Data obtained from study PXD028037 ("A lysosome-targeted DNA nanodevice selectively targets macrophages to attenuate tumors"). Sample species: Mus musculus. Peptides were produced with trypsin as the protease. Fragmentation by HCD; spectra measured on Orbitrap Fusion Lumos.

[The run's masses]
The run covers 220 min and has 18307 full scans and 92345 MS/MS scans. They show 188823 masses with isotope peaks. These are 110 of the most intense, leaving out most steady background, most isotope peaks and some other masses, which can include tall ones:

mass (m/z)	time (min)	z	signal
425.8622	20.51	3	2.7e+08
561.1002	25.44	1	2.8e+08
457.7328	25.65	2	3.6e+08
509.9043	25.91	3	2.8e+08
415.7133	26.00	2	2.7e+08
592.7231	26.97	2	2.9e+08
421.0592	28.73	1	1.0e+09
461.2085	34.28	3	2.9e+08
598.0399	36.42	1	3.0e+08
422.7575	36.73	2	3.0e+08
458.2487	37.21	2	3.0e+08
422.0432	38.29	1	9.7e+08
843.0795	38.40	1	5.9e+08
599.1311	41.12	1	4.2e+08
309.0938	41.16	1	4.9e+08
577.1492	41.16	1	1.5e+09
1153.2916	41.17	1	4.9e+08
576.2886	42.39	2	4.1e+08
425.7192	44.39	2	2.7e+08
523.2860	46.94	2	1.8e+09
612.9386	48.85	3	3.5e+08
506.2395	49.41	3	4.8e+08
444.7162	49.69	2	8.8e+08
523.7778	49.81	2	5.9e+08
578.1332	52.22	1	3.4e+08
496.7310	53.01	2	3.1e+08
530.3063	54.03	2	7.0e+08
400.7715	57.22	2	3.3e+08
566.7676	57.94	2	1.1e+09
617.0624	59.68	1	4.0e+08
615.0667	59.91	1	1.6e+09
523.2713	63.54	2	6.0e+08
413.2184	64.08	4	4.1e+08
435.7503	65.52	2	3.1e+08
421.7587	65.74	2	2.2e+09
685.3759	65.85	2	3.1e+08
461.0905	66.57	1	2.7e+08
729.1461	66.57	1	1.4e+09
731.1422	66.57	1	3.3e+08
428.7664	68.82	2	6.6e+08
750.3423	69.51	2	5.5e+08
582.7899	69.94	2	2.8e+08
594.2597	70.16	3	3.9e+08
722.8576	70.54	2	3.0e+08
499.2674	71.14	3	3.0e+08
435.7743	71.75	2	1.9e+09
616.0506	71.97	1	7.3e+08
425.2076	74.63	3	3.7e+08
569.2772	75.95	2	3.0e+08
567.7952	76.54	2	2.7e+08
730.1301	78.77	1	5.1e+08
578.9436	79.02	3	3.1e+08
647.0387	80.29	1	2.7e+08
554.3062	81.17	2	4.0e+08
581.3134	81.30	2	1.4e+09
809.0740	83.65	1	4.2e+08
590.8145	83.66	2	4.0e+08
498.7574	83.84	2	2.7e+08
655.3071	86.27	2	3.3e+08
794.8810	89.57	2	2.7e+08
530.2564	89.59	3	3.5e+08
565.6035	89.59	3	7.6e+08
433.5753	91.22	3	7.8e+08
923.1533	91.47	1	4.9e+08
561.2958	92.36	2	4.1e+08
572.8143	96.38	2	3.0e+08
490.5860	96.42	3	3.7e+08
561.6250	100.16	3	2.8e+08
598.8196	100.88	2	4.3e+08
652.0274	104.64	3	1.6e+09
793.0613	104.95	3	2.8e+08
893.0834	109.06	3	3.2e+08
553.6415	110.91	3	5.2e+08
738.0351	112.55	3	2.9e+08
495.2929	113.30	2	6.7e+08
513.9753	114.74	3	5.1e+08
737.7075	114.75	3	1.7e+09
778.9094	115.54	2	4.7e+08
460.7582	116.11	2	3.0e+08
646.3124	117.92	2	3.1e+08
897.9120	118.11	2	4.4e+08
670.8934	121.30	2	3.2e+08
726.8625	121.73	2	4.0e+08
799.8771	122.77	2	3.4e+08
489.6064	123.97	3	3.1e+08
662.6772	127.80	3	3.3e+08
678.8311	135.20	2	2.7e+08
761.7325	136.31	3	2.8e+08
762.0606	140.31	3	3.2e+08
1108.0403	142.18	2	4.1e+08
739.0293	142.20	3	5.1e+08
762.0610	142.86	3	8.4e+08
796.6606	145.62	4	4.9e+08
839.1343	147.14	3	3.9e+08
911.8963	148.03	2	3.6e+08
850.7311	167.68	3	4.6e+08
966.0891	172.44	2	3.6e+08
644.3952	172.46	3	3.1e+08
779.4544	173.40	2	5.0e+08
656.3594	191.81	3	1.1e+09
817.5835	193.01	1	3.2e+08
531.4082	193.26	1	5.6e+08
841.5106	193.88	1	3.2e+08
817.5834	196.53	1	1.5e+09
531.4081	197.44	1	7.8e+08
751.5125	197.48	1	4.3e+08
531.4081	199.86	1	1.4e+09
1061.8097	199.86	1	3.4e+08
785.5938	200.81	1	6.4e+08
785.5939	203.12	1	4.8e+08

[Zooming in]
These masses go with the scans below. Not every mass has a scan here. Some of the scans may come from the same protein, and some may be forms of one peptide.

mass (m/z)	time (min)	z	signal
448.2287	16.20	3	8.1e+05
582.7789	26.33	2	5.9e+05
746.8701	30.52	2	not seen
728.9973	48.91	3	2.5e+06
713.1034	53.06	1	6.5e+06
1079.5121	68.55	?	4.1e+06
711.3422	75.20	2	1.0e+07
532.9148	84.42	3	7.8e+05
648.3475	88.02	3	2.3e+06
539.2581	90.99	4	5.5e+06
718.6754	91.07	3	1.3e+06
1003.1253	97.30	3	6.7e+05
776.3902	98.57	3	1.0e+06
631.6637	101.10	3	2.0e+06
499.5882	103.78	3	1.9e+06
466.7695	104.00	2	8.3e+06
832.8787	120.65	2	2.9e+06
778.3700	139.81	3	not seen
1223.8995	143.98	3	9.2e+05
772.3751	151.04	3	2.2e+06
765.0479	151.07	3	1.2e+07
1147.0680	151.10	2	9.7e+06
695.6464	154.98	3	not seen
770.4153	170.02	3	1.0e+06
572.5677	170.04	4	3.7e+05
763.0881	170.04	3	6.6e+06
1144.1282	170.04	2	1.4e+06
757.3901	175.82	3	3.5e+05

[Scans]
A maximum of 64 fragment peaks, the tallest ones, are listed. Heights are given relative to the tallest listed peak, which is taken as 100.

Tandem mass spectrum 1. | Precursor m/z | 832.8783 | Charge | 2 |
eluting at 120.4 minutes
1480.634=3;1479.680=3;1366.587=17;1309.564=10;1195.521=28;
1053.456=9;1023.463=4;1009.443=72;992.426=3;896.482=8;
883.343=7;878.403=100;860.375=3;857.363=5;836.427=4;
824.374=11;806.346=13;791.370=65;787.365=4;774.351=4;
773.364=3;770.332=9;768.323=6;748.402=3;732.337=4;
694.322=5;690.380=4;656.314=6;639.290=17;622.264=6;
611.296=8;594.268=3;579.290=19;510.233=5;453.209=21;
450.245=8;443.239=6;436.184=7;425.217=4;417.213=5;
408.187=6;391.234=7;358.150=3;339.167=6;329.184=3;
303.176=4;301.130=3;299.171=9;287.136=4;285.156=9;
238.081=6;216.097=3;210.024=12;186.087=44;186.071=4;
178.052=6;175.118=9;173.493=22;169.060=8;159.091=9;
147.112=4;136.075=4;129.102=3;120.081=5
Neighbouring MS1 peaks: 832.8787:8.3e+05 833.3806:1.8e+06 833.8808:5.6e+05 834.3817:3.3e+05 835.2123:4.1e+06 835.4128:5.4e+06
Best hit: GQLGNWMSPDEFQR
ID confidence: 0.99
From: Phosphoenolpyruvate carboxykinase [GTP], mitochondrial (Pck2, Q8BH04)
Peaks accounted for: {"175.12": "y1", "303.18": "y2", "450.25": "y3", "579.29": "y4", "694.32": "y5", "791.37": "y6", "878.40": "y7", "1009.44": "y8", "1195.52": "y9", "1309.56": "y10", "1366.59": "y11", "1479.68": "y12", "186.09": "b2", "299.17": "b3", "656.31": "b6", "787.37": "b7", "773.36": "y6-H2O", "774.35": "y6-NH3", "992.43": "y8-NH3", "169.06": "b2-NH3", "339.17": "b4-NH3", "453.21": "b5-NH3", "639.29": "b6-NH3", "770.33": "b7-NH3", "857.36": "b8-NH3", "824.37": "parent-NH3(2+)", "285.16": "LGN internal", "301.13": "NW internal", "358.15": "GNW internal", "120.08": "imm. F", "159.09": "imm. W"}

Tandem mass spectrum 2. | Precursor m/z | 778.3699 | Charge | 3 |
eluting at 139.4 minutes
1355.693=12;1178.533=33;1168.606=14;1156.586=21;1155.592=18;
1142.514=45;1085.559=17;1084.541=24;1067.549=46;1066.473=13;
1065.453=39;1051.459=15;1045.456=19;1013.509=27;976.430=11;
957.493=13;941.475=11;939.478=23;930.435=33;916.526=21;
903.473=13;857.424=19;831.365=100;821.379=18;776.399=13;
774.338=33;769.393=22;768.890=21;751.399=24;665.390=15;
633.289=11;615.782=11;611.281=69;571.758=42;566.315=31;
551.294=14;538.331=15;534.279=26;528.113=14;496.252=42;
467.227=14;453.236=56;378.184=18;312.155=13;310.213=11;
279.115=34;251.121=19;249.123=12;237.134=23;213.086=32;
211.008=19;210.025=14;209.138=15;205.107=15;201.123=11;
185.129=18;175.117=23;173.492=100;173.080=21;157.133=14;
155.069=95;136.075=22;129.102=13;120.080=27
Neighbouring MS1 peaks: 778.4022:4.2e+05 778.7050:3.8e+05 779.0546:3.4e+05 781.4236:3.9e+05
Best hit: ALIESGLGTDFSPDVGYN[Deamidated]GYTR
ID confidence: 0.90
From: Presequence protease, mitochondrial (Pitrm1, Q8K411)
Peaks accounted for: {"175.12": "y1", "496.25": "y4", "611.28": "y5", "774.34": "y6", "831.37": "y7", "930.44": "y8", "1045.46": "y9", "1142.51": "y10", "571.76": "y10(2+)", "185.13": "b2", "957.49": "b10", "1066.47": "y20-NH3(2+)", "939.48": "b10-H2O", "157.13": "a2", "312.16": "PDV internal", "120.08": "imm. F", "136.08": "imm. Y"}

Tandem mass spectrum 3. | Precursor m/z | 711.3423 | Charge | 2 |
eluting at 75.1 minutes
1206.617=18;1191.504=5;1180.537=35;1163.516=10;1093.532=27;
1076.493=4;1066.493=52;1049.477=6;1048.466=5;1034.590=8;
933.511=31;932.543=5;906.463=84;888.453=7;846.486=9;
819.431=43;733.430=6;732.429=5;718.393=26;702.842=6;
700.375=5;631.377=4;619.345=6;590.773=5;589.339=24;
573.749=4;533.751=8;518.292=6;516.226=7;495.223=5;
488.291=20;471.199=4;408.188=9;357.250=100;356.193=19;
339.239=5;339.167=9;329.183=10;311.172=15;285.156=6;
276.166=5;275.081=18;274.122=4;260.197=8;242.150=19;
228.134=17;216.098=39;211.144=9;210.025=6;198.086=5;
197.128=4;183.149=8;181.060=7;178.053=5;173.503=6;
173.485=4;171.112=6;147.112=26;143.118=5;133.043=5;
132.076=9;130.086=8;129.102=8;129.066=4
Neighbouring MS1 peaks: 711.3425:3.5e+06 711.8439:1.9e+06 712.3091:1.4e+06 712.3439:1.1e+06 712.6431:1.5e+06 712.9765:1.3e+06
Best hit: AGLNC[Carbamidomethyl]STETMPIK
ID confidence: 0.99
From: Eukaryotic translation initiation factor 2 subunit 1 (Eif2s1, Q6ZWX6)
Peaks accounted for: {"147.11": "y1", "260.20": "y2", "357.25": "y3", "488.29": "y4", "589.34": "y5", "819.43": "y7", "906.46": "y8", "1066.49": "y9", "533.75": "y9(2+)", "1180.54": "y10", "590.77": "y10(2+)", "129.07": "b2", "242.15": "b3", "356.19": "b4", "516.23": "b5", "129.10": "y1-H2O", "130.09": "y1-NH3", "339.24": "y3-H2O", "700.38": "y6-H2O", "888.45": "y8-H2O", "1163.52": "y10-NH3", "339.17": "b4-NH3", "143.12": "GL-CO internal", "171.11": "GL internal", "183.15": "PI-CO internal", "211.14": "PI internal", "228.13": "LN internal", "275.08": "NC[Carbamidomethyl] internal", "285.16": "GLN internal", "133.04": "imm. C(cam)"}

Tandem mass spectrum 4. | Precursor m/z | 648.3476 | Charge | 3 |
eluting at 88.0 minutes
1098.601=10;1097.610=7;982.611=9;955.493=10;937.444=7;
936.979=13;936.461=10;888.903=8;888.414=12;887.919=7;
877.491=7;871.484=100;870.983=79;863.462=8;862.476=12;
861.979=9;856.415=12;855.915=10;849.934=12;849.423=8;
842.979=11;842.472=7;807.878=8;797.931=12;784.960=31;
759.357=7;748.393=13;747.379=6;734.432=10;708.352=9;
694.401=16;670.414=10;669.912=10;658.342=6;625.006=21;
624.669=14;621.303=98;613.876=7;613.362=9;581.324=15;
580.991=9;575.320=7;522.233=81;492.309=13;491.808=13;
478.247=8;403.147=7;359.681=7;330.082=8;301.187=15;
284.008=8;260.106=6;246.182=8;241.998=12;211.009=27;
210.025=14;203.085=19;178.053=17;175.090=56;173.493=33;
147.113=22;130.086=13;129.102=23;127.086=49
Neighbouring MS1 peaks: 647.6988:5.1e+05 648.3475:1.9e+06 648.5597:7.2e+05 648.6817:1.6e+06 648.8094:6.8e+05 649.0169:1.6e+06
Best hit: AMGDTEIKDGERLPLAVK
ID confidence: 0.99
From: Coatomer subunit beta' (Copb2, O55029)
Peaks accounted for: {"147.11": "y1", "246.18": "y2", "982.61": "y9", "491.81": "y9(2+)", "613.36": "y11(2+)", "669.91": "y12(2+)", "734.43": "y13(2+)", "784.96": "y14(2+)", "842.47": "y15(2+)", "870.98": "y16(2+)", "580.99": "y16(3+)", "624.67": "y17(3+)", "203.09": "b2", "260.11": "b3", "849.42": "b16(2+)", "129.10": "y1-H2O", "130.09": "y1-NH3", "861.98": "y16-H2O(2+)", "862.48": "y16-NH3(2+)", "175.09": "a2", "403.15": "GDTE internal", "492.31": "y9(2+)+i", "581.32": "y16(3+)+i", "625.01": "y17(3+)+i", "670.41": "y12(2+)+i", "842.98": "y15(2+)+i", "871.48": "y16(2+)+i"}

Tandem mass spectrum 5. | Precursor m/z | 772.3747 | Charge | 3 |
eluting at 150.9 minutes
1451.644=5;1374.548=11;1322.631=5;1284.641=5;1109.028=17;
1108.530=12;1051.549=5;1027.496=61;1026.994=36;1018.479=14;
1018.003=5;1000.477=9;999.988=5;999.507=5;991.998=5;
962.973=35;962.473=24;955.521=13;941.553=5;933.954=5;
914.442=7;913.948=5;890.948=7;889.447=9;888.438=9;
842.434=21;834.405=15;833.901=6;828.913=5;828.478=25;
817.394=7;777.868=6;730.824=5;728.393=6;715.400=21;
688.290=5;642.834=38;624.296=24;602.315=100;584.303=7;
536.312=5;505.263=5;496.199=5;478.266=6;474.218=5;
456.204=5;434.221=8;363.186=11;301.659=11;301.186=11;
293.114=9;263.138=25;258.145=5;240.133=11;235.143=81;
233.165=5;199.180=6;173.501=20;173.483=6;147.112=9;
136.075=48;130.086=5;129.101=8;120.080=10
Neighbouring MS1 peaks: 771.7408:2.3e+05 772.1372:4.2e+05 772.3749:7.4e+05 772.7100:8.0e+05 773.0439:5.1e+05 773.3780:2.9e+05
Best hit: VYEGSILEADC[Carbamidomethyl]DILIPAASEK with a sodium ion in place of a proton (+21.982 Da) (unlocalised)
ID confidence: 0.90
From: Glutamate dehydrogenase 1, mitochondrial (Glud1, P26443)
Peaks accounted for: {"147.11": "y1", "363.19": "y3", "434.22": "y4", "505.26": "y5", "602.32": "y6", "301.66": "y6(2+)", "715.40": "y7", "828.48": "y8", "941.55": "y9", "833.90": "y15(2+)", "933.95": "y17(2+)", "1026.99": "y19(2+)", "1108.53": "y20(2+)", "263.14": "b2", "962.47": "b9", "1374.55": "b12", "129.10": "y1-H2O", "130.09": "y1-NH3", "258.15": "y2-H2O", "584.30": "y6-H2O", "1018.00": "y19-H2O(2+)", "1018.48": "y19-NH3(2+)", "235.14": "a2", "240.13": "PAA internal", "293.11": "YE internal", "456.20": "PAASE internal", "136.08": "imm. Y", "1027.50": "y19(2+)+i", "1109.03": "y20(2+)+i"}

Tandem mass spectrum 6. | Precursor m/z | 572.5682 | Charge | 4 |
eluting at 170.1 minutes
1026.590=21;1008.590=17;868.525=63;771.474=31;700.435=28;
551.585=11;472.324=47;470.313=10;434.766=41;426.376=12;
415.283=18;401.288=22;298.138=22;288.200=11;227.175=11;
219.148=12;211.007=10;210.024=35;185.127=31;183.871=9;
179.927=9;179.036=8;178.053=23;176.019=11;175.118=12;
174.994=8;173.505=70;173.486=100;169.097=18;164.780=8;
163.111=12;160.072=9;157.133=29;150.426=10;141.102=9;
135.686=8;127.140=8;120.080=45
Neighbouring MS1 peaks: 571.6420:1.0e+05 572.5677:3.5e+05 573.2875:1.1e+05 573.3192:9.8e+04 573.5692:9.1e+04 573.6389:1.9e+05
Best hit: ALIGMTAGATGAFVGTPAEVALIR
ID confidence: 0.90
From: Mitochondrial 2-oxoglutarate/malate carrier protein (Slc25a11, Q9CR62)
Peaks accounted for: {"175.12": "y1", "288.20": "y2", "401.29": "y3", "472.32": "y4", "700.44": "y6", "771.47": "y7", "868.53": "y8", "434.77": "y8(2+)", "1026.59": "y10", "185.13": "b2", "1008.59": "y10-H2O", "157.13": "a2", "141.10": "PA-CO internal", "169.10": "PA internal", "227.18": "LI internal", "298.14": "PAE internal", "120.08": "imm. F"}

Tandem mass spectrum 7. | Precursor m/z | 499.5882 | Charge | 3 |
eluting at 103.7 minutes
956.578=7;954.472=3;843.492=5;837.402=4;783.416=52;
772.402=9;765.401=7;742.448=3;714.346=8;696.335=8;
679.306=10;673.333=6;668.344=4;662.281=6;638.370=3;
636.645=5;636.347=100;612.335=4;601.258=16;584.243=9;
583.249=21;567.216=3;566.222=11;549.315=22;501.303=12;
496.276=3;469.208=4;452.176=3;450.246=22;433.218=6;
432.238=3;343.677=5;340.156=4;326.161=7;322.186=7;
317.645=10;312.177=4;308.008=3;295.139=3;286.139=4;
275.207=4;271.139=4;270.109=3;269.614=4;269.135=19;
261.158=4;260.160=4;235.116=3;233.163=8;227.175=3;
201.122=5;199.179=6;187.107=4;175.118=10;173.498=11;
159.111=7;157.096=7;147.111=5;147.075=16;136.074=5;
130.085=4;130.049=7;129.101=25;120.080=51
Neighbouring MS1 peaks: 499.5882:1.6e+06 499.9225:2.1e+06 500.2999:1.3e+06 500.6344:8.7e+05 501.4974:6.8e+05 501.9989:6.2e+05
Best hit: EDKNNLFSVQFR
ID confidence: 0.99
From: Presequence protease, mitochondrial (Pitrm1, Q8K411)
Peaks accounted for: {"175.12": "y1", "322.19": "y2", "450.25": "y3", "549.32": "y4", "636.35": "y5", "783.42": "y6", "601.26": "b5", "714.35": "b6", "432.24": "y3-H2O", "433.22": "y3-NH3", "765.40": "y6-H2O", "469.21": "b4-H2O", "583.25": "b5-H2O", "696.34": "b6-H2O", "159.11": "SV-CO internal", "187.11": "SV internal", "233.16": "LF-CO internal", "261.16": "LF internal", "120.08": "imm. F"}
Probable second peptide in the scan: TGTGLLLTLQPEKK [z=3] - y1 147.11, y2 275.21, y4 501.30, y6 742.45, y7 843.49, y8 956.58

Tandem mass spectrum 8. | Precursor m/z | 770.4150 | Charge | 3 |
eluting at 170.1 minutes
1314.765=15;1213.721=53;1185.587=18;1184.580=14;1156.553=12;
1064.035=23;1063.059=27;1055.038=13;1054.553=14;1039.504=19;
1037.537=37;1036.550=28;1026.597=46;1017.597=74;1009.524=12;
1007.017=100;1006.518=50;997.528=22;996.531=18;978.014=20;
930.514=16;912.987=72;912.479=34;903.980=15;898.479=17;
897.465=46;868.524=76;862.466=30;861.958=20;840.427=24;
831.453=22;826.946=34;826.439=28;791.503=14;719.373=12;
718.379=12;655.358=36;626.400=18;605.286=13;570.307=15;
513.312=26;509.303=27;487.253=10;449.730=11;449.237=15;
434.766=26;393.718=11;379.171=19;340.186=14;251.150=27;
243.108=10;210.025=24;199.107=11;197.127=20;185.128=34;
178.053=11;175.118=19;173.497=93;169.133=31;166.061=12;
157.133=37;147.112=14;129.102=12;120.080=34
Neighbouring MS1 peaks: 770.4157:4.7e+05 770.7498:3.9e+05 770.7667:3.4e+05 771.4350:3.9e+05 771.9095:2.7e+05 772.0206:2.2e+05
Best hit: not identified

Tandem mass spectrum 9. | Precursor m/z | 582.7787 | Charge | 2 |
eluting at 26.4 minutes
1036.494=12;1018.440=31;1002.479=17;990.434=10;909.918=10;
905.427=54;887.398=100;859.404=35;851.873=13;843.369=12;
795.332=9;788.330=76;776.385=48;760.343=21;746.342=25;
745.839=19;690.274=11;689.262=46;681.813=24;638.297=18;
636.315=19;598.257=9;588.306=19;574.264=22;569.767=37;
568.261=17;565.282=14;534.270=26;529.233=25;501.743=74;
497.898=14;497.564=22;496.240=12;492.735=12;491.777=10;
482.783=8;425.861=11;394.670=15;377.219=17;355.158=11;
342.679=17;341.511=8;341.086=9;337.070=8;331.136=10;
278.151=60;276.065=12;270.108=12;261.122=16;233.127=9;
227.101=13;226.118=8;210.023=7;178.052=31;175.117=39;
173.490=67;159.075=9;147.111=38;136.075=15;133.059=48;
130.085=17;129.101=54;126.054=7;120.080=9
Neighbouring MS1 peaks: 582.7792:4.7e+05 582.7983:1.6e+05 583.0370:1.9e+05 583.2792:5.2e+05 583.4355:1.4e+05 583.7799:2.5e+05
Best hit: no reliable match

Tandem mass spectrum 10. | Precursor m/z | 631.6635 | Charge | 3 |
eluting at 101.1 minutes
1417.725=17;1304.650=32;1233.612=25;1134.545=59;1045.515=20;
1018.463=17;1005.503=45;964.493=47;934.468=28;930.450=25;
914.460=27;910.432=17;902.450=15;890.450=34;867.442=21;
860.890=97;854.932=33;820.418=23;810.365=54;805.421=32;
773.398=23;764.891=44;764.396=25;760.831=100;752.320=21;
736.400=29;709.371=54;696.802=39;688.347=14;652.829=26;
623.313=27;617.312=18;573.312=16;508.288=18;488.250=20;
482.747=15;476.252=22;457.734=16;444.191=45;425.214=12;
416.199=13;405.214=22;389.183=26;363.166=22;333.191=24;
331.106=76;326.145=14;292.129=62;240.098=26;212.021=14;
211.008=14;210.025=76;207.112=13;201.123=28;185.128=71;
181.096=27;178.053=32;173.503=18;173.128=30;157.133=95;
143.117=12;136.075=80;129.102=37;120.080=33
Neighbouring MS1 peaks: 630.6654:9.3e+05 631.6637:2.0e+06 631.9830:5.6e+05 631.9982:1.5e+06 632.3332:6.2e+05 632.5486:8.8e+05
Best hit: IAYQLAVEAESEQKWK
ID confidence: 0.99
From: Coatomer subunit beta' (Copb2, O55029)
Peaks accounted for: {"333.19": "y2", "805.42": "y6", "934.47": "y7", "1005.50": "y8", "1134.55": "y9", "1233.61": "y10", "617.31": "y10(2+)", "652.83": "y11(2+)", "1417.73": "y12", "709.37": "y12(2+)", "773.40": "y13(2+)", "854.93": "y14(2+)", "890.45": "y15(2+)", "185.13": "b2", "476.25": "b4", "1304.65": "b12", "129.10": "y1-H2O", "764.40": "y13-H2O(2+)", "764.89": "y13-NH3(2+)", "157.13": "a2", "363.17": "AYQ internal", "405.21": "YQL internal", "136.08": "imm. Y"}

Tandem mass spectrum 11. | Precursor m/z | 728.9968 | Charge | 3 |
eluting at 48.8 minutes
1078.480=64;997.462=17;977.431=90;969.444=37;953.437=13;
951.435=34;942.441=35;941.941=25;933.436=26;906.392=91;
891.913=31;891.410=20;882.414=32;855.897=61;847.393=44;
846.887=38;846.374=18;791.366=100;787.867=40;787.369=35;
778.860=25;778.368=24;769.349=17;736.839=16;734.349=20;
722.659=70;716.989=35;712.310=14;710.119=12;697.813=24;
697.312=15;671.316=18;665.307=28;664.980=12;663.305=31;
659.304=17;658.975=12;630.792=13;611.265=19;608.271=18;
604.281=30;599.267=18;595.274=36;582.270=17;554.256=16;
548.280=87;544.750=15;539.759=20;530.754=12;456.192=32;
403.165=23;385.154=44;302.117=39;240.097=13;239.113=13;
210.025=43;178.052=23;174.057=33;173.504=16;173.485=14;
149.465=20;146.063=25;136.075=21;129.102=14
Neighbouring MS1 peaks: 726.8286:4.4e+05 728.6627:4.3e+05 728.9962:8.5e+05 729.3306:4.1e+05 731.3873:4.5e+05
Best hit: [Carbamyl]-MQTAHTGLSHTADGADGQTSR
ID confidence: 0.65
Alternative assignments: other, probability 0.35
From: EKC/KEOPS complex subunit Lage3 (Lage3, Q9CR70), if the peptide is right
Peaks accounted for: {"548.28": "y5", "663.31": "y6", "734.35": "y7", "791.37": "y8", "906.39": "y9", "977.43": "y10", "1078.48": "y11", "608.27": "y12(2+)", "736.84": "y15(2+)", "787.37": "y16(2+)", "855.90": "y17(2+)", "891.41": "y18(2+)", "941.94": "y19(2+)", "554.26": "b10(2+)", "697.81": "b13(2+)", "599.27": "y12-H2O(2+)", "778.37": "y16-H2O(2+)", "778.86": "y16-NH3(2+)", "846.89": "y17-H2O(2+)", "847.39": "y17-NH3(2+)", "882.41": "y18-H2O(2+)", "933.44": "y19-NH3(2+)", "997.46": "y20-NH3(2+)", "239.11": "HT internal", "787.87": "y16(2+)+i", "891.91": "y18(2+)+i", "942.44": "y19(2+)+i"}

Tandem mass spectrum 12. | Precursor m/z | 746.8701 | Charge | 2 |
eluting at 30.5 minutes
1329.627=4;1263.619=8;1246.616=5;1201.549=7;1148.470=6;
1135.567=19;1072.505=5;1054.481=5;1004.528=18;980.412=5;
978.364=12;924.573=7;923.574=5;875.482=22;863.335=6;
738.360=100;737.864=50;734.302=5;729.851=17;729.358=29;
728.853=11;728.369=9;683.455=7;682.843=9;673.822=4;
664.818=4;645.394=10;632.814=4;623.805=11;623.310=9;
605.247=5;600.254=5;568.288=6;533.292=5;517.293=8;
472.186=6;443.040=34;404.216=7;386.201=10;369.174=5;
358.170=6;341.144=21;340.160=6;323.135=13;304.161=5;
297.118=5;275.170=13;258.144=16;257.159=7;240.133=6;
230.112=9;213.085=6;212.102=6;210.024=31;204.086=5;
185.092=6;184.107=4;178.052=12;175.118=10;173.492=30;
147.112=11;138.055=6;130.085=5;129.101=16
Best hit: QTQMETEKLEQK
ID confidence: 0.99
From: Presequence protease, mitochondrial (Pitrm1, Q8K411)
Peaks accounted for: {"147.11": "y1", "275.17": "y2", "404.22": "y3", "517.29": "y4", "645.39": "y5", "875.48": "y7", "1004.53": "y8", "1135.57": "y9", "568.29": "y9(2+)", "1263.62": "y10", "682.84": "y11(2+)", "230.11": "b2", "358.17": "b3", "673.82": "b11(2+)", "129.10": "y1-H2O", "130.09": "y1-NH3", "257.16": "y2-H2O", "258.14": "y2-NH3", "386.20": "y3-H2O", "1246.62": "y10-NH3", "623.31": "y10-H2O(2+)", "623.81": "y10-NH3(2+)", "212.10": "b2-H2O", "213.09": "b2-NH3", "340.16": "b3-H2O", "341.14": "b3-NH3", "472.19": "b4-NH3", "600.25": "b5-H2O", "1072.51": "b9-NH3", "1201.55": "b10-NH3", "664.82": "b11-H2O(2+)", "737.86": "parent-H2O(2+)", "738.36": "parent-NH3(2+)"}

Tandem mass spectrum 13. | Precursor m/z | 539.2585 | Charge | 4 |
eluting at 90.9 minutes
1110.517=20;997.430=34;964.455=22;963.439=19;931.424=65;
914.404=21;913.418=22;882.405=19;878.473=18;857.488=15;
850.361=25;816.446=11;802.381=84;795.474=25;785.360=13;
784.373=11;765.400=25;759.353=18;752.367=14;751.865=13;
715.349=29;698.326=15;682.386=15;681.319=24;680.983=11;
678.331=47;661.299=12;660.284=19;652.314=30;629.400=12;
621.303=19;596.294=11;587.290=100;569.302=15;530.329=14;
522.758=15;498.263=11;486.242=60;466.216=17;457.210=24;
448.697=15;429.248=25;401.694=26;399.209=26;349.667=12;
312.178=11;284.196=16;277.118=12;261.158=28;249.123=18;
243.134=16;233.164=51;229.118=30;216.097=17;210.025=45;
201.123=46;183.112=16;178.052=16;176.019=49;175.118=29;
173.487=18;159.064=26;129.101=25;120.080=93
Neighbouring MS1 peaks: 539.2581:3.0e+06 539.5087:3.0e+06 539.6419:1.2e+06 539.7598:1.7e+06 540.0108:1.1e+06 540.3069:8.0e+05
Best hit: IDNSKEFEFIESQTSSHR
ID confidence: 0.99
From: C-type lectin domain family 7 member A (Clec7a, Q6QLQ4)
Peaks accounted for: {"175.12": "y1", "312.18": "y2", "399.21": "y3", "486.24": "y4", "587.29": "y5", "715.35": "y6", "802.38": "y7", "401.69": "y7(2+)", "931.42": "y8", "466.22": "y8(2+)", "522.76": "y9(2+)", "596.29": "y10(2+)", "680.98": "y17(3+)", "229.12": "b2", "963.44": "b8", "1110.52": "b9", "784.37": "b13(2+)", "698.33": "y6-NH3", "349.67": "y6-NH3(2+)", "785.36": "y7-NH3", "913.42": "y8-H2O", "914.40": "y8-NH3", "457.21": "y8-H2O(2+)", "201.12": "a2", "216.10": "SQ internal", "233.16": "FI-CO internal", "243.13": "IE internal", "249.12": "EF-CO internal", "261.16": "FI internal", "277.12": "EF internal", "120.08": "imm. F", "681.32": "y17(3+)+i"}

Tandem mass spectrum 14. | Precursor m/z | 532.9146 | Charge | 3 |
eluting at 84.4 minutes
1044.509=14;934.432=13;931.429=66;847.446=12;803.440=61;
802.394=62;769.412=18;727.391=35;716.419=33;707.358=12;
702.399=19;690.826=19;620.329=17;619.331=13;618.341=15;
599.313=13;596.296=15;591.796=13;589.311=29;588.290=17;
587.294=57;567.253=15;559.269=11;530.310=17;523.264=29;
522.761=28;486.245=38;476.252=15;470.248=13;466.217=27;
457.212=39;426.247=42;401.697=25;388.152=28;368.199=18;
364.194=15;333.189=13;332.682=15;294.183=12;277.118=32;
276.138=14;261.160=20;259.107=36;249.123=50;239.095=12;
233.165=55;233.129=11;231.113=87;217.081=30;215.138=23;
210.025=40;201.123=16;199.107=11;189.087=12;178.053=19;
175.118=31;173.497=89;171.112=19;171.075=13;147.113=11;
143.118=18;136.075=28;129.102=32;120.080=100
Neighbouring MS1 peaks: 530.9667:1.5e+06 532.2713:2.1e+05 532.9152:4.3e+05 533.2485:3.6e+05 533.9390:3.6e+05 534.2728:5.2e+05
Compared with scan 13, this peptide measures about 557.28 Da lighter. Shared peaks include scan 13's y4, y5, y7, y7(2+), y8, y8(2+), y9(2+) and y10(2+).
Best hit: EFEFIESQTSSHR
ID confidence: 0.99
From: C-type lectin domain family 7 member A (Clec7a, Q6QLQ4)
Peaks accounted for: {"175.12": "y1", "486.25": "y4", "587.29": "y5", "802.39": "y7", "401.70": "y7(2+)", "931.43": "y8", "466.22": "y8(2+)", "1044.51": "y9", "522.76": "y9(2+)", "596.30": "y10(2+)", "277.12": "b2", "457.21": "y8-H2O(2+)", "259.11": "b2-H2O", "388.15": "b3-H2O", "249.12": "a2", "120.08": "imm. F", "523.26": "y9(2+)+i"}

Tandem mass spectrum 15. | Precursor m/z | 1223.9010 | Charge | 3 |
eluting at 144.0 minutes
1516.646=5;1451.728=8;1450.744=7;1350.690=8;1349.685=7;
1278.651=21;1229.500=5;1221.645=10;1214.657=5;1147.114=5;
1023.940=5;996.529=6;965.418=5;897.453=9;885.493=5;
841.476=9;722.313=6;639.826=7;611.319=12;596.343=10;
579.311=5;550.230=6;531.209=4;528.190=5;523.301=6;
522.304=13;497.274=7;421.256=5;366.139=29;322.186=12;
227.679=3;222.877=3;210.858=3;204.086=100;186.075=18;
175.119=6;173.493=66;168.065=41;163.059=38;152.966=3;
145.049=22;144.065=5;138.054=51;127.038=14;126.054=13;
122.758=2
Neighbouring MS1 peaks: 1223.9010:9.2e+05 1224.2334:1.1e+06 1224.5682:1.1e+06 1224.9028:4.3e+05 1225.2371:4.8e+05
Best hit: unidentified

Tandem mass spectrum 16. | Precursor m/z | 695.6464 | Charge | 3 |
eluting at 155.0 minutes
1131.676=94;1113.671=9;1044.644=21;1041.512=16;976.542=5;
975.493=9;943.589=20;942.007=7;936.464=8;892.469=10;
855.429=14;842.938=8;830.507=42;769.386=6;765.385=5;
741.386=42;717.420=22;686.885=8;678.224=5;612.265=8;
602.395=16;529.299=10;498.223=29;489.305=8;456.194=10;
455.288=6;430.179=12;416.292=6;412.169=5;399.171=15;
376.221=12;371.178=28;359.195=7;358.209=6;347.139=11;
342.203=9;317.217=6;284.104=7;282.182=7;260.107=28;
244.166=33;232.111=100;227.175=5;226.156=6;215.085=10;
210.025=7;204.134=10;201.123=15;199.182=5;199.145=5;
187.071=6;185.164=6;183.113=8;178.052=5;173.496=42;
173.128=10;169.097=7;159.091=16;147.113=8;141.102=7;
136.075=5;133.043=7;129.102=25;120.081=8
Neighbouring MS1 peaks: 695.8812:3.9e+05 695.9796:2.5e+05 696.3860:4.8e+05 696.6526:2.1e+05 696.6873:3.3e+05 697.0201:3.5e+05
Best hit: C[Pyro-carbamidomethyl]VGVGESDGSIWNPDGIDPK
ID confidence: 0.25
Alternative assignments: other, probability 0.75
From: Glutamate dehydrogenase 1, mitochondrial (Glud1, P26443), if the peptide is right
Peaks accounted for: {"147.11": "y1", "244.17": "y2", "359.20": "y3", "529.30": "y5", "741.39": "y7", "855.43": "y8", "1041.51": "y9", "399.17": "b4", "456.19": "b5", "129.10": "y1-H2O", "226.16": "y2-H2O", "215.09": "a2", "371.18": "a4", "159.09": "imm. W"}

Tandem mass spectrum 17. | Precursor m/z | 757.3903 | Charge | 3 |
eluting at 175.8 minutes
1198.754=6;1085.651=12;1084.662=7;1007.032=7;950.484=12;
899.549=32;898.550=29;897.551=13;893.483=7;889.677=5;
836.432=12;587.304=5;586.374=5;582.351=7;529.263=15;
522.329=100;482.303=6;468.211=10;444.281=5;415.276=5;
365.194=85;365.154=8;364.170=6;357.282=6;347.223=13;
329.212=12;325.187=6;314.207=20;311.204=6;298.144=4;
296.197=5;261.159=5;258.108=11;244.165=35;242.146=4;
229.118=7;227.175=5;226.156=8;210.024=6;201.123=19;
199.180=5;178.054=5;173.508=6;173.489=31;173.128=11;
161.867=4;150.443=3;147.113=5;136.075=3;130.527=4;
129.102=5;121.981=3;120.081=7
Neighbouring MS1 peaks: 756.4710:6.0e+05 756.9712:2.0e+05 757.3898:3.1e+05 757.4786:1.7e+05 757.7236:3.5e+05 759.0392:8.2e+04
Best hit: EGALDLSGLSAVDTSQLFSIPK with a sodium ion in place of a proton (+21.982 Da); the site is not settled
ID confidence: 0.40
Alternative assignments: other, probability 0.60
From: Phosphoenolpyruvate carboxykinase [GTP], mitochondrial (Pck2, Q8BH04), if the peptide is right
Peaks accounted for: {"147.11": "y1", "244.17": "y2", "444.28": "y4", "836.43": "y16(2+)", "950.48": "y18(2+)", "1007.03": "y19(2+)", "258.11": "b3", "129.10": "y1-H2O", "226.16": "y2-H2O", "468.21": "b5-H2O", "120.08": "imm. F"}

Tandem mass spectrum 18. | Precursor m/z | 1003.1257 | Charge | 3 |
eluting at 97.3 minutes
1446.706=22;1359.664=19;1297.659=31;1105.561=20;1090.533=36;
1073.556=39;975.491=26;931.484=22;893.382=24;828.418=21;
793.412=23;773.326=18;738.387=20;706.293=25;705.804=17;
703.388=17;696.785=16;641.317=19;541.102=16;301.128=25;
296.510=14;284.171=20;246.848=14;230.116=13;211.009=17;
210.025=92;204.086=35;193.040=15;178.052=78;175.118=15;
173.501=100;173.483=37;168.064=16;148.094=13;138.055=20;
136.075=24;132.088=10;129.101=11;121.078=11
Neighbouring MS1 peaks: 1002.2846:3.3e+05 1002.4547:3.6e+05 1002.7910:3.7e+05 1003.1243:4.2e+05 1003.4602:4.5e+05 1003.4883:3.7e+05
Best hit: YHSHIENLDEDGYTQLDFSTQDIHK via the M+2 peak
ID confidence: 0.90
From: C-type lectin domain family 7 member A (Clec7a, Q6QLQ4)
Peaks accounted for: {"284.17": "y2", "828.42": "y7", "975.49": "y8", "1090.53": "y9", "301.13": "b2", "705.80": "b12(2+)", "129.10": "y1-H2O", "696.79": "b12-H2O(2+)", "893.38": "b15-NH3(2+)", "136.08": "imm. Y"}

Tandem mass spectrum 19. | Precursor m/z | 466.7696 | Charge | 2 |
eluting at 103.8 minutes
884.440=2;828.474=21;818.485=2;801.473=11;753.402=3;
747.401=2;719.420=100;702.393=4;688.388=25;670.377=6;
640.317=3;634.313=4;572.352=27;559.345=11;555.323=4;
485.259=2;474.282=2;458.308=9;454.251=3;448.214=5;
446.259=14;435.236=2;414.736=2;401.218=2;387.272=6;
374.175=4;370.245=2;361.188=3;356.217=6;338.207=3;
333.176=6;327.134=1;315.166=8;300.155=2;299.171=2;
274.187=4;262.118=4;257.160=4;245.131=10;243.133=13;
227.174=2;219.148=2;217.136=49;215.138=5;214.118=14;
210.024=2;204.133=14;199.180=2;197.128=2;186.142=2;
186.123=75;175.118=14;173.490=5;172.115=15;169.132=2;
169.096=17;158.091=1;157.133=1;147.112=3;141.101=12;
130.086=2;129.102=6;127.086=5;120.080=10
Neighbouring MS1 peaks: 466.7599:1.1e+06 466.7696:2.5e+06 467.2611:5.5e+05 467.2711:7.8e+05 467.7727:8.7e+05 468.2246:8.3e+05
Best hit: NVFNALVR
ID confidence: 0.99
From: Mitochondrial 2-oxoglutarate/malate carrier protein (Slc25a11, Q9CR62)
Peaks accounted for: {"175.12": "y1", "274.19": "y2", "387.27": "y3", "458.31": "y4", "572.35": "y5", "719.42": "y6", "818.49": "y7", "214.12": "b2", "361.19": "b3", "158.09": "y1-NH3", "257.16": "y2-NH3", "370.25": "y3-NH3", "555.32": "y5-NH3", "702.39": "y6-NH3", "801.47": "y7-NH3", "186.12": "a2", "262.12": "FN internal", "299.17": "NAL internal", "120.08": "imm. F"}
Probable second peptide in the scan: PAIMTMLADHAAR [z=3] - b2 169.10, y4 454.25, y6 640.32, y7 753.40, y8 884.44

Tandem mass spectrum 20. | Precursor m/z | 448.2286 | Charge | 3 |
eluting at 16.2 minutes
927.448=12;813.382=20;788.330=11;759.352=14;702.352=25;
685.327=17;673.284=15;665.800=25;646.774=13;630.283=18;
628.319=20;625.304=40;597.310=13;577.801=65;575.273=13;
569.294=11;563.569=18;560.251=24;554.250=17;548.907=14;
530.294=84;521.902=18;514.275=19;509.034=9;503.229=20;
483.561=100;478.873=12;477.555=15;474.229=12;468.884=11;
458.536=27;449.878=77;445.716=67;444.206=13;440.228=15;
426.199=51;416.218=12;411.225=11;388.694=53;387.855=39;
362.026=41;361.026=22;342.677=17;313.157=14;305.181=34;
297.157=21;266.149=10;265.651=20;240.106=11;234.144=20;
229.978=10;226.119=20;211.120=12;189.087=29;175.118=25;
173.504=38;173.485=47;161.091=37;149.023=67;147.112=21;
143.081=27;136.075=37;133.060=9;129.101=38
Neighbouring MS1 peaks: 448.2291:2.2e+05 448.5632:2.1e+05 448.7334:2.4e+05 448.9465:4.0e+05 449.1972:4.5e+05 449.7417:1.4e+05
Best hit: STARPN[Deamidated]GQPQASK
ID confidence: 0.99
From: Ras-related protein Rab-5B (Rab5b, P61021)
Peaks accounted for: {"147.11": "y1", "234.14": "y2", "305.18": "y3", "530.29": "y5", "265.65": "y5(2+)", "927.45": "y9", "577.80": "y11(2+)", "628.32": "y12(2+)", "189.09": "b2", "416.22": "b4", "685.33": "b7", "813.38": "b8", "129.10": "y1-H2O", "569.29": "y11-NH3(2+)", "161.09": "a2", "297.16": "PQA internal"}

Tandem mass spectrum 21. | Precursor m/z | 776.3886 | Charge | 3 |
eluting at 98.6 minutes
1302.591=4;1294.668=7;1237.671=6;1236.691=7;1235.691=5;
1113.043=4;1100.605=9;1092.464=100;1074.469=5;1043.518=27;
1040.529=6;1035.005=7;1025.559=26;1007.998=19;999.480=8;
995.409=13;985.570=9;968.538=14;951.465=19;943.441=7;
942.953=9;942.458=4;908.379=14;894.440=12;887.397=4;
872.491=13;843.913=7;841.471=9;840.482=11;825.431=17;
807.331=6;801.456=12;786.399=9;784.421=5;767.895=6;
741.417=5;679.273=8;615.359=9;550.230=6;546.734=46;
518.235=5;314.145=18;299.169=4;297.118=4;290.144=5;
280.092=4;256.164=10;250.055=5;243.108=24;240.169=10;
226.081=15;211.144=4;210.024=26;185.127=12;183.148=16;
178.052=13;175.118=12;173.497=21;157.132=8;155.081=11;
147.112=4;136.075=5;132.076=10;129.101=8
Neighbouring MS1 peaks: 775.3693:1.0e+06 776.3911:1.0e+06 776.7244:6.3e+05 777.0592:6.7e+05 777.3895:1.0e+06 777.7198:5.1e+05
Best hit: LAALKDEVQGPIPSTQEMEDR
ID confidence: 0.99
From: Abscission/NoCut checkpoint regulator (Zfyve19, Q9DAZ9)
Peaks accounted for: {"175.12": "y1", "290.14": "y2", "550.23": "y4", "679.27": "y5", "807.33": "y6", "908.38": "y7", "995.41": "y8", "1092.46": "y9", "546.73": "y9(2+)", "1302.59": "y11", "185.13": "b2", "256.16": "b3", "741.42": "b7", "840.48": "b8", "968.54": "b9", "1025.56": "b10", "1235.69": "b12", "1074.47": "y9-H2O", "240.17": "b5-H2O(2+)", "157.13": "a2", "155.08": "GP internal", "183.15": "PI-CO internal", "211.14": "PI internal", "1236.69": "b12+i"}
Probable second peptide in the scan: NQALNTDNYGHDLASVQALQR [z=3] - b2 243.11, b3 314.15, y5 615.36, y7 801.46, y8 872.49, y10 1100.61, y11 1237.67

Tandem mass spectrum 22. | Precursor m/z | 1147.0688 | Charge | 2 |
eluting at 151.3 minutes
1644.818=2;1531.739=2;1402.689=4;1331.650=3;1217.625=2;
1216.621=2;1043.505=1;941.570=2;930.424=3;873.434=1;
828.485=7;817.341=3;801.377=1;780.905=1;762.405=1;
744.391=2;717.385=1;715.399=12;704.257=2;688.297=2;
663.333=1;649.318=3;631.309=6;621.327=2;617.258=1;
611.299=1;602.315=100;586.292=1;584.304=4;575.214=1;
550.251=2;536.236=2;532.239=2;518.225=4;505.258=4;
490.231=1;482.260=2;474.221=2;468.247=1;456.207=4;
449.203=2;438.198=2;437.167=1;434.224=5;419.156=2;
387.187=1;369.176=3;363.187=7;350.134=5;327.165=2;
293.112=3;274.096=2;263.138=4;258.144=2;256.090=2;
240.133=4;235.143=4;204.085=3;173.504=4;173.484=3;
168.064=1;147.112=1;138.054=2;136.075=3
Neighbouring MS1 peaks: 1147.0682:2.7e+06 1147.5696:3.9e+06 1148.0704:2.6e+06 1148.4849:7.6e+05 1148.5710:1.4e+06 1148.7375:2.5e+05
Compared with scan 5, this peptide measures about 21.98 Da lighter. The peaks in common include scan 5's y1, y3, y4, y5, y6, y7, y8 and y9.
Best hit: VYEGSILEADC[Carbamidomethyl]DILIPAASEK
ID confidence: 0.99
From: Glutamate dehydrogenase 1, mitochondrial (Glud1, P26443)
Peaks accounted for: {"147.11": "y1", "363.19": "y3", "434.22": "y4", "505.26": "y5", "602.32": "y6", "715.40": "y7", "828.49": "y8", "941.57": "y9", "1216.62": "y11", "1331.65": "y12", "1402.69": "y13", "1531.74": "y14", "1644.82": "y15", "263.14": "b2", "449.20": "b4", "536.24": "b5", "649.32": "b6", "762.41": "b7", "258.14": "y2-H2O", "584.30": "y6-H2O", "518.23": "b5-H2O", "631.31": "b6-H2O", "744.39": "b7-H2O", "873.43": "b8-H2O", "235.14": "a2", "621.33": "a6", "240.13": "PAA internal", "293.11": "YE internal", "327.17": "PAAS internal", "350.13": "YEG internal", "387.19": "EGSI internal", "437.17": "YEGS internal", "456.21": "PAASE internal", "136.08": "imm. Y", "1217.63": "y11+i"}

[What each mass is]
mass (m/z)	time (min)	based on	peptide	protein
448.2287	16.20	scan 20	STARPN[Deamidated]GQPQASK	Rab5b
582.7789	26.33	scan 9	unknown	-
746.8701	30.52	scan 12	QTQMETEKLEQK	Pitrm1
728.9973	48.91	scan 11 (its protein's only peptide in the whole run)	[Carbamyl]-MQTAHTGLSHTADGADGQTSR (uncertain)	Lage3, if the peptide is right (rests on one peptide)
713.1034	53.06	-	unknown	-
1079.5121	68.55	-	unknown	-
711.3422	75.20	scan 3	AGLNC[Carbamidomethyl]STETMPIK	Eif2s1
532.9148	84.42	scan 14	EFEFIESQTSSHR	Clec7a
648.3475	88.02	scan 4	AMGDTEIKDGERLPLAVK	Copb2
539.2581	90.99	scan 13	IDNSKEFEFIESQTSSHR	Clec7a
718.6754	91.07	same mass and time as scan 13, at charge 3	IDNSKEFEFIESQTSSHR	Clec7a
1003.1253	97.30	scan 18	YHSHIENLDEDGYTQLDFSTQDIHK via the M+2 peak	Clec7a
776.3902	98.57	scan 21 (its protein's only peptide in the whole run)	LAALKDEVQGPIPSTQEMEDR	Zfyve19 (rests on one peptide)
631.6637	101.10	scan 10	IAYQLAVEAESEQKWK	Copb2
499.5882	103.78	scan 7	EDKNNLFSVQFR	Pitrm1
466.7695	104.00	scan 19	NVFNALVR	Slc25a11
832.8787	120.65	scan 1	GQLGNWMSPDEFQR	Pck2
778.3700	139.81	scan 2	ALIESGLGTDFSPDVGYN[Deamidated]GYTR	Pitrm1
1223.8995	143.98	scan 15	unknown	-
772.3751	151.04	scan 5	VYEGSILEADC[Carbamidomethyl]DILIPAASEK and a sodium ion in place of a proton (+21.982 Da), position not fixed by the fragments	Glud1
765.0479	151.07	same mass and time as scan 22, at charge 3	VYEGSILEADC[Carbamidomethyl]DILIPAASEK	Glud1
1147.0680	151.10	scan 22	VYEGSILEADC[Carbamidomethyl]DILIPAASEK	Glud1
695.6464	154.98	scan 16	C[Pyro-carbamidomethyl]VGVGESDGSIWNPDGIDPK (only a guess)	Glud1, if the peptide is right
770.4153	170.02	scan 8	unknown	-
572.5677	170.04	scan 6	ALIGMTAGATGAFVGTPAEVALIR	Slc25a11
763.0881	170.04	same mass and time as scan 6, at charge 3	ALIGMTAGATGAFVGTPAEVALIR	Slc25a11
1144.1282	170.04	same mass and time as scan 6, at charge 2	ALIGMTAGATGAFVGTPAEVALIR	Slc25a11
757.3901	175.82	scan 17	EGALDLSGLSAVDTSQLFSIPK with a sodium ion in place of a proton (+21.982 Da); the site is not settled (only a guess)	Pck2, if the peptide is right

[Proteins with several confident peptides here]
- Scans 2, 7 and 12: 3 peptides of Presequence protease, mitochondrial (Pitrm1, Q8K411). These scans cover residues 82-93, 364-385 and 514-525 of its 1036 residues.
- Scans 4 and 10: 2 peptides of Coatomer subunit beta' (Copb2, O55029). These scans cover residues 329-346 and 656-671 of its 905 residues.
- Scans 6 and 19: 2 peptides of Mitochondrial 2-oxoglutarate/malate carrier protein (Slc25a11, Q9CR62). These scans cover residues 123-146 and 163-170 of its 314 residues.
- Scans 13, 14 and 18: 3 peptides of C-type lectin domain family 7 member A (Clec7a, Q6QLQ4). These scans cover residues 3-27 and 157-174 of its 244 residues.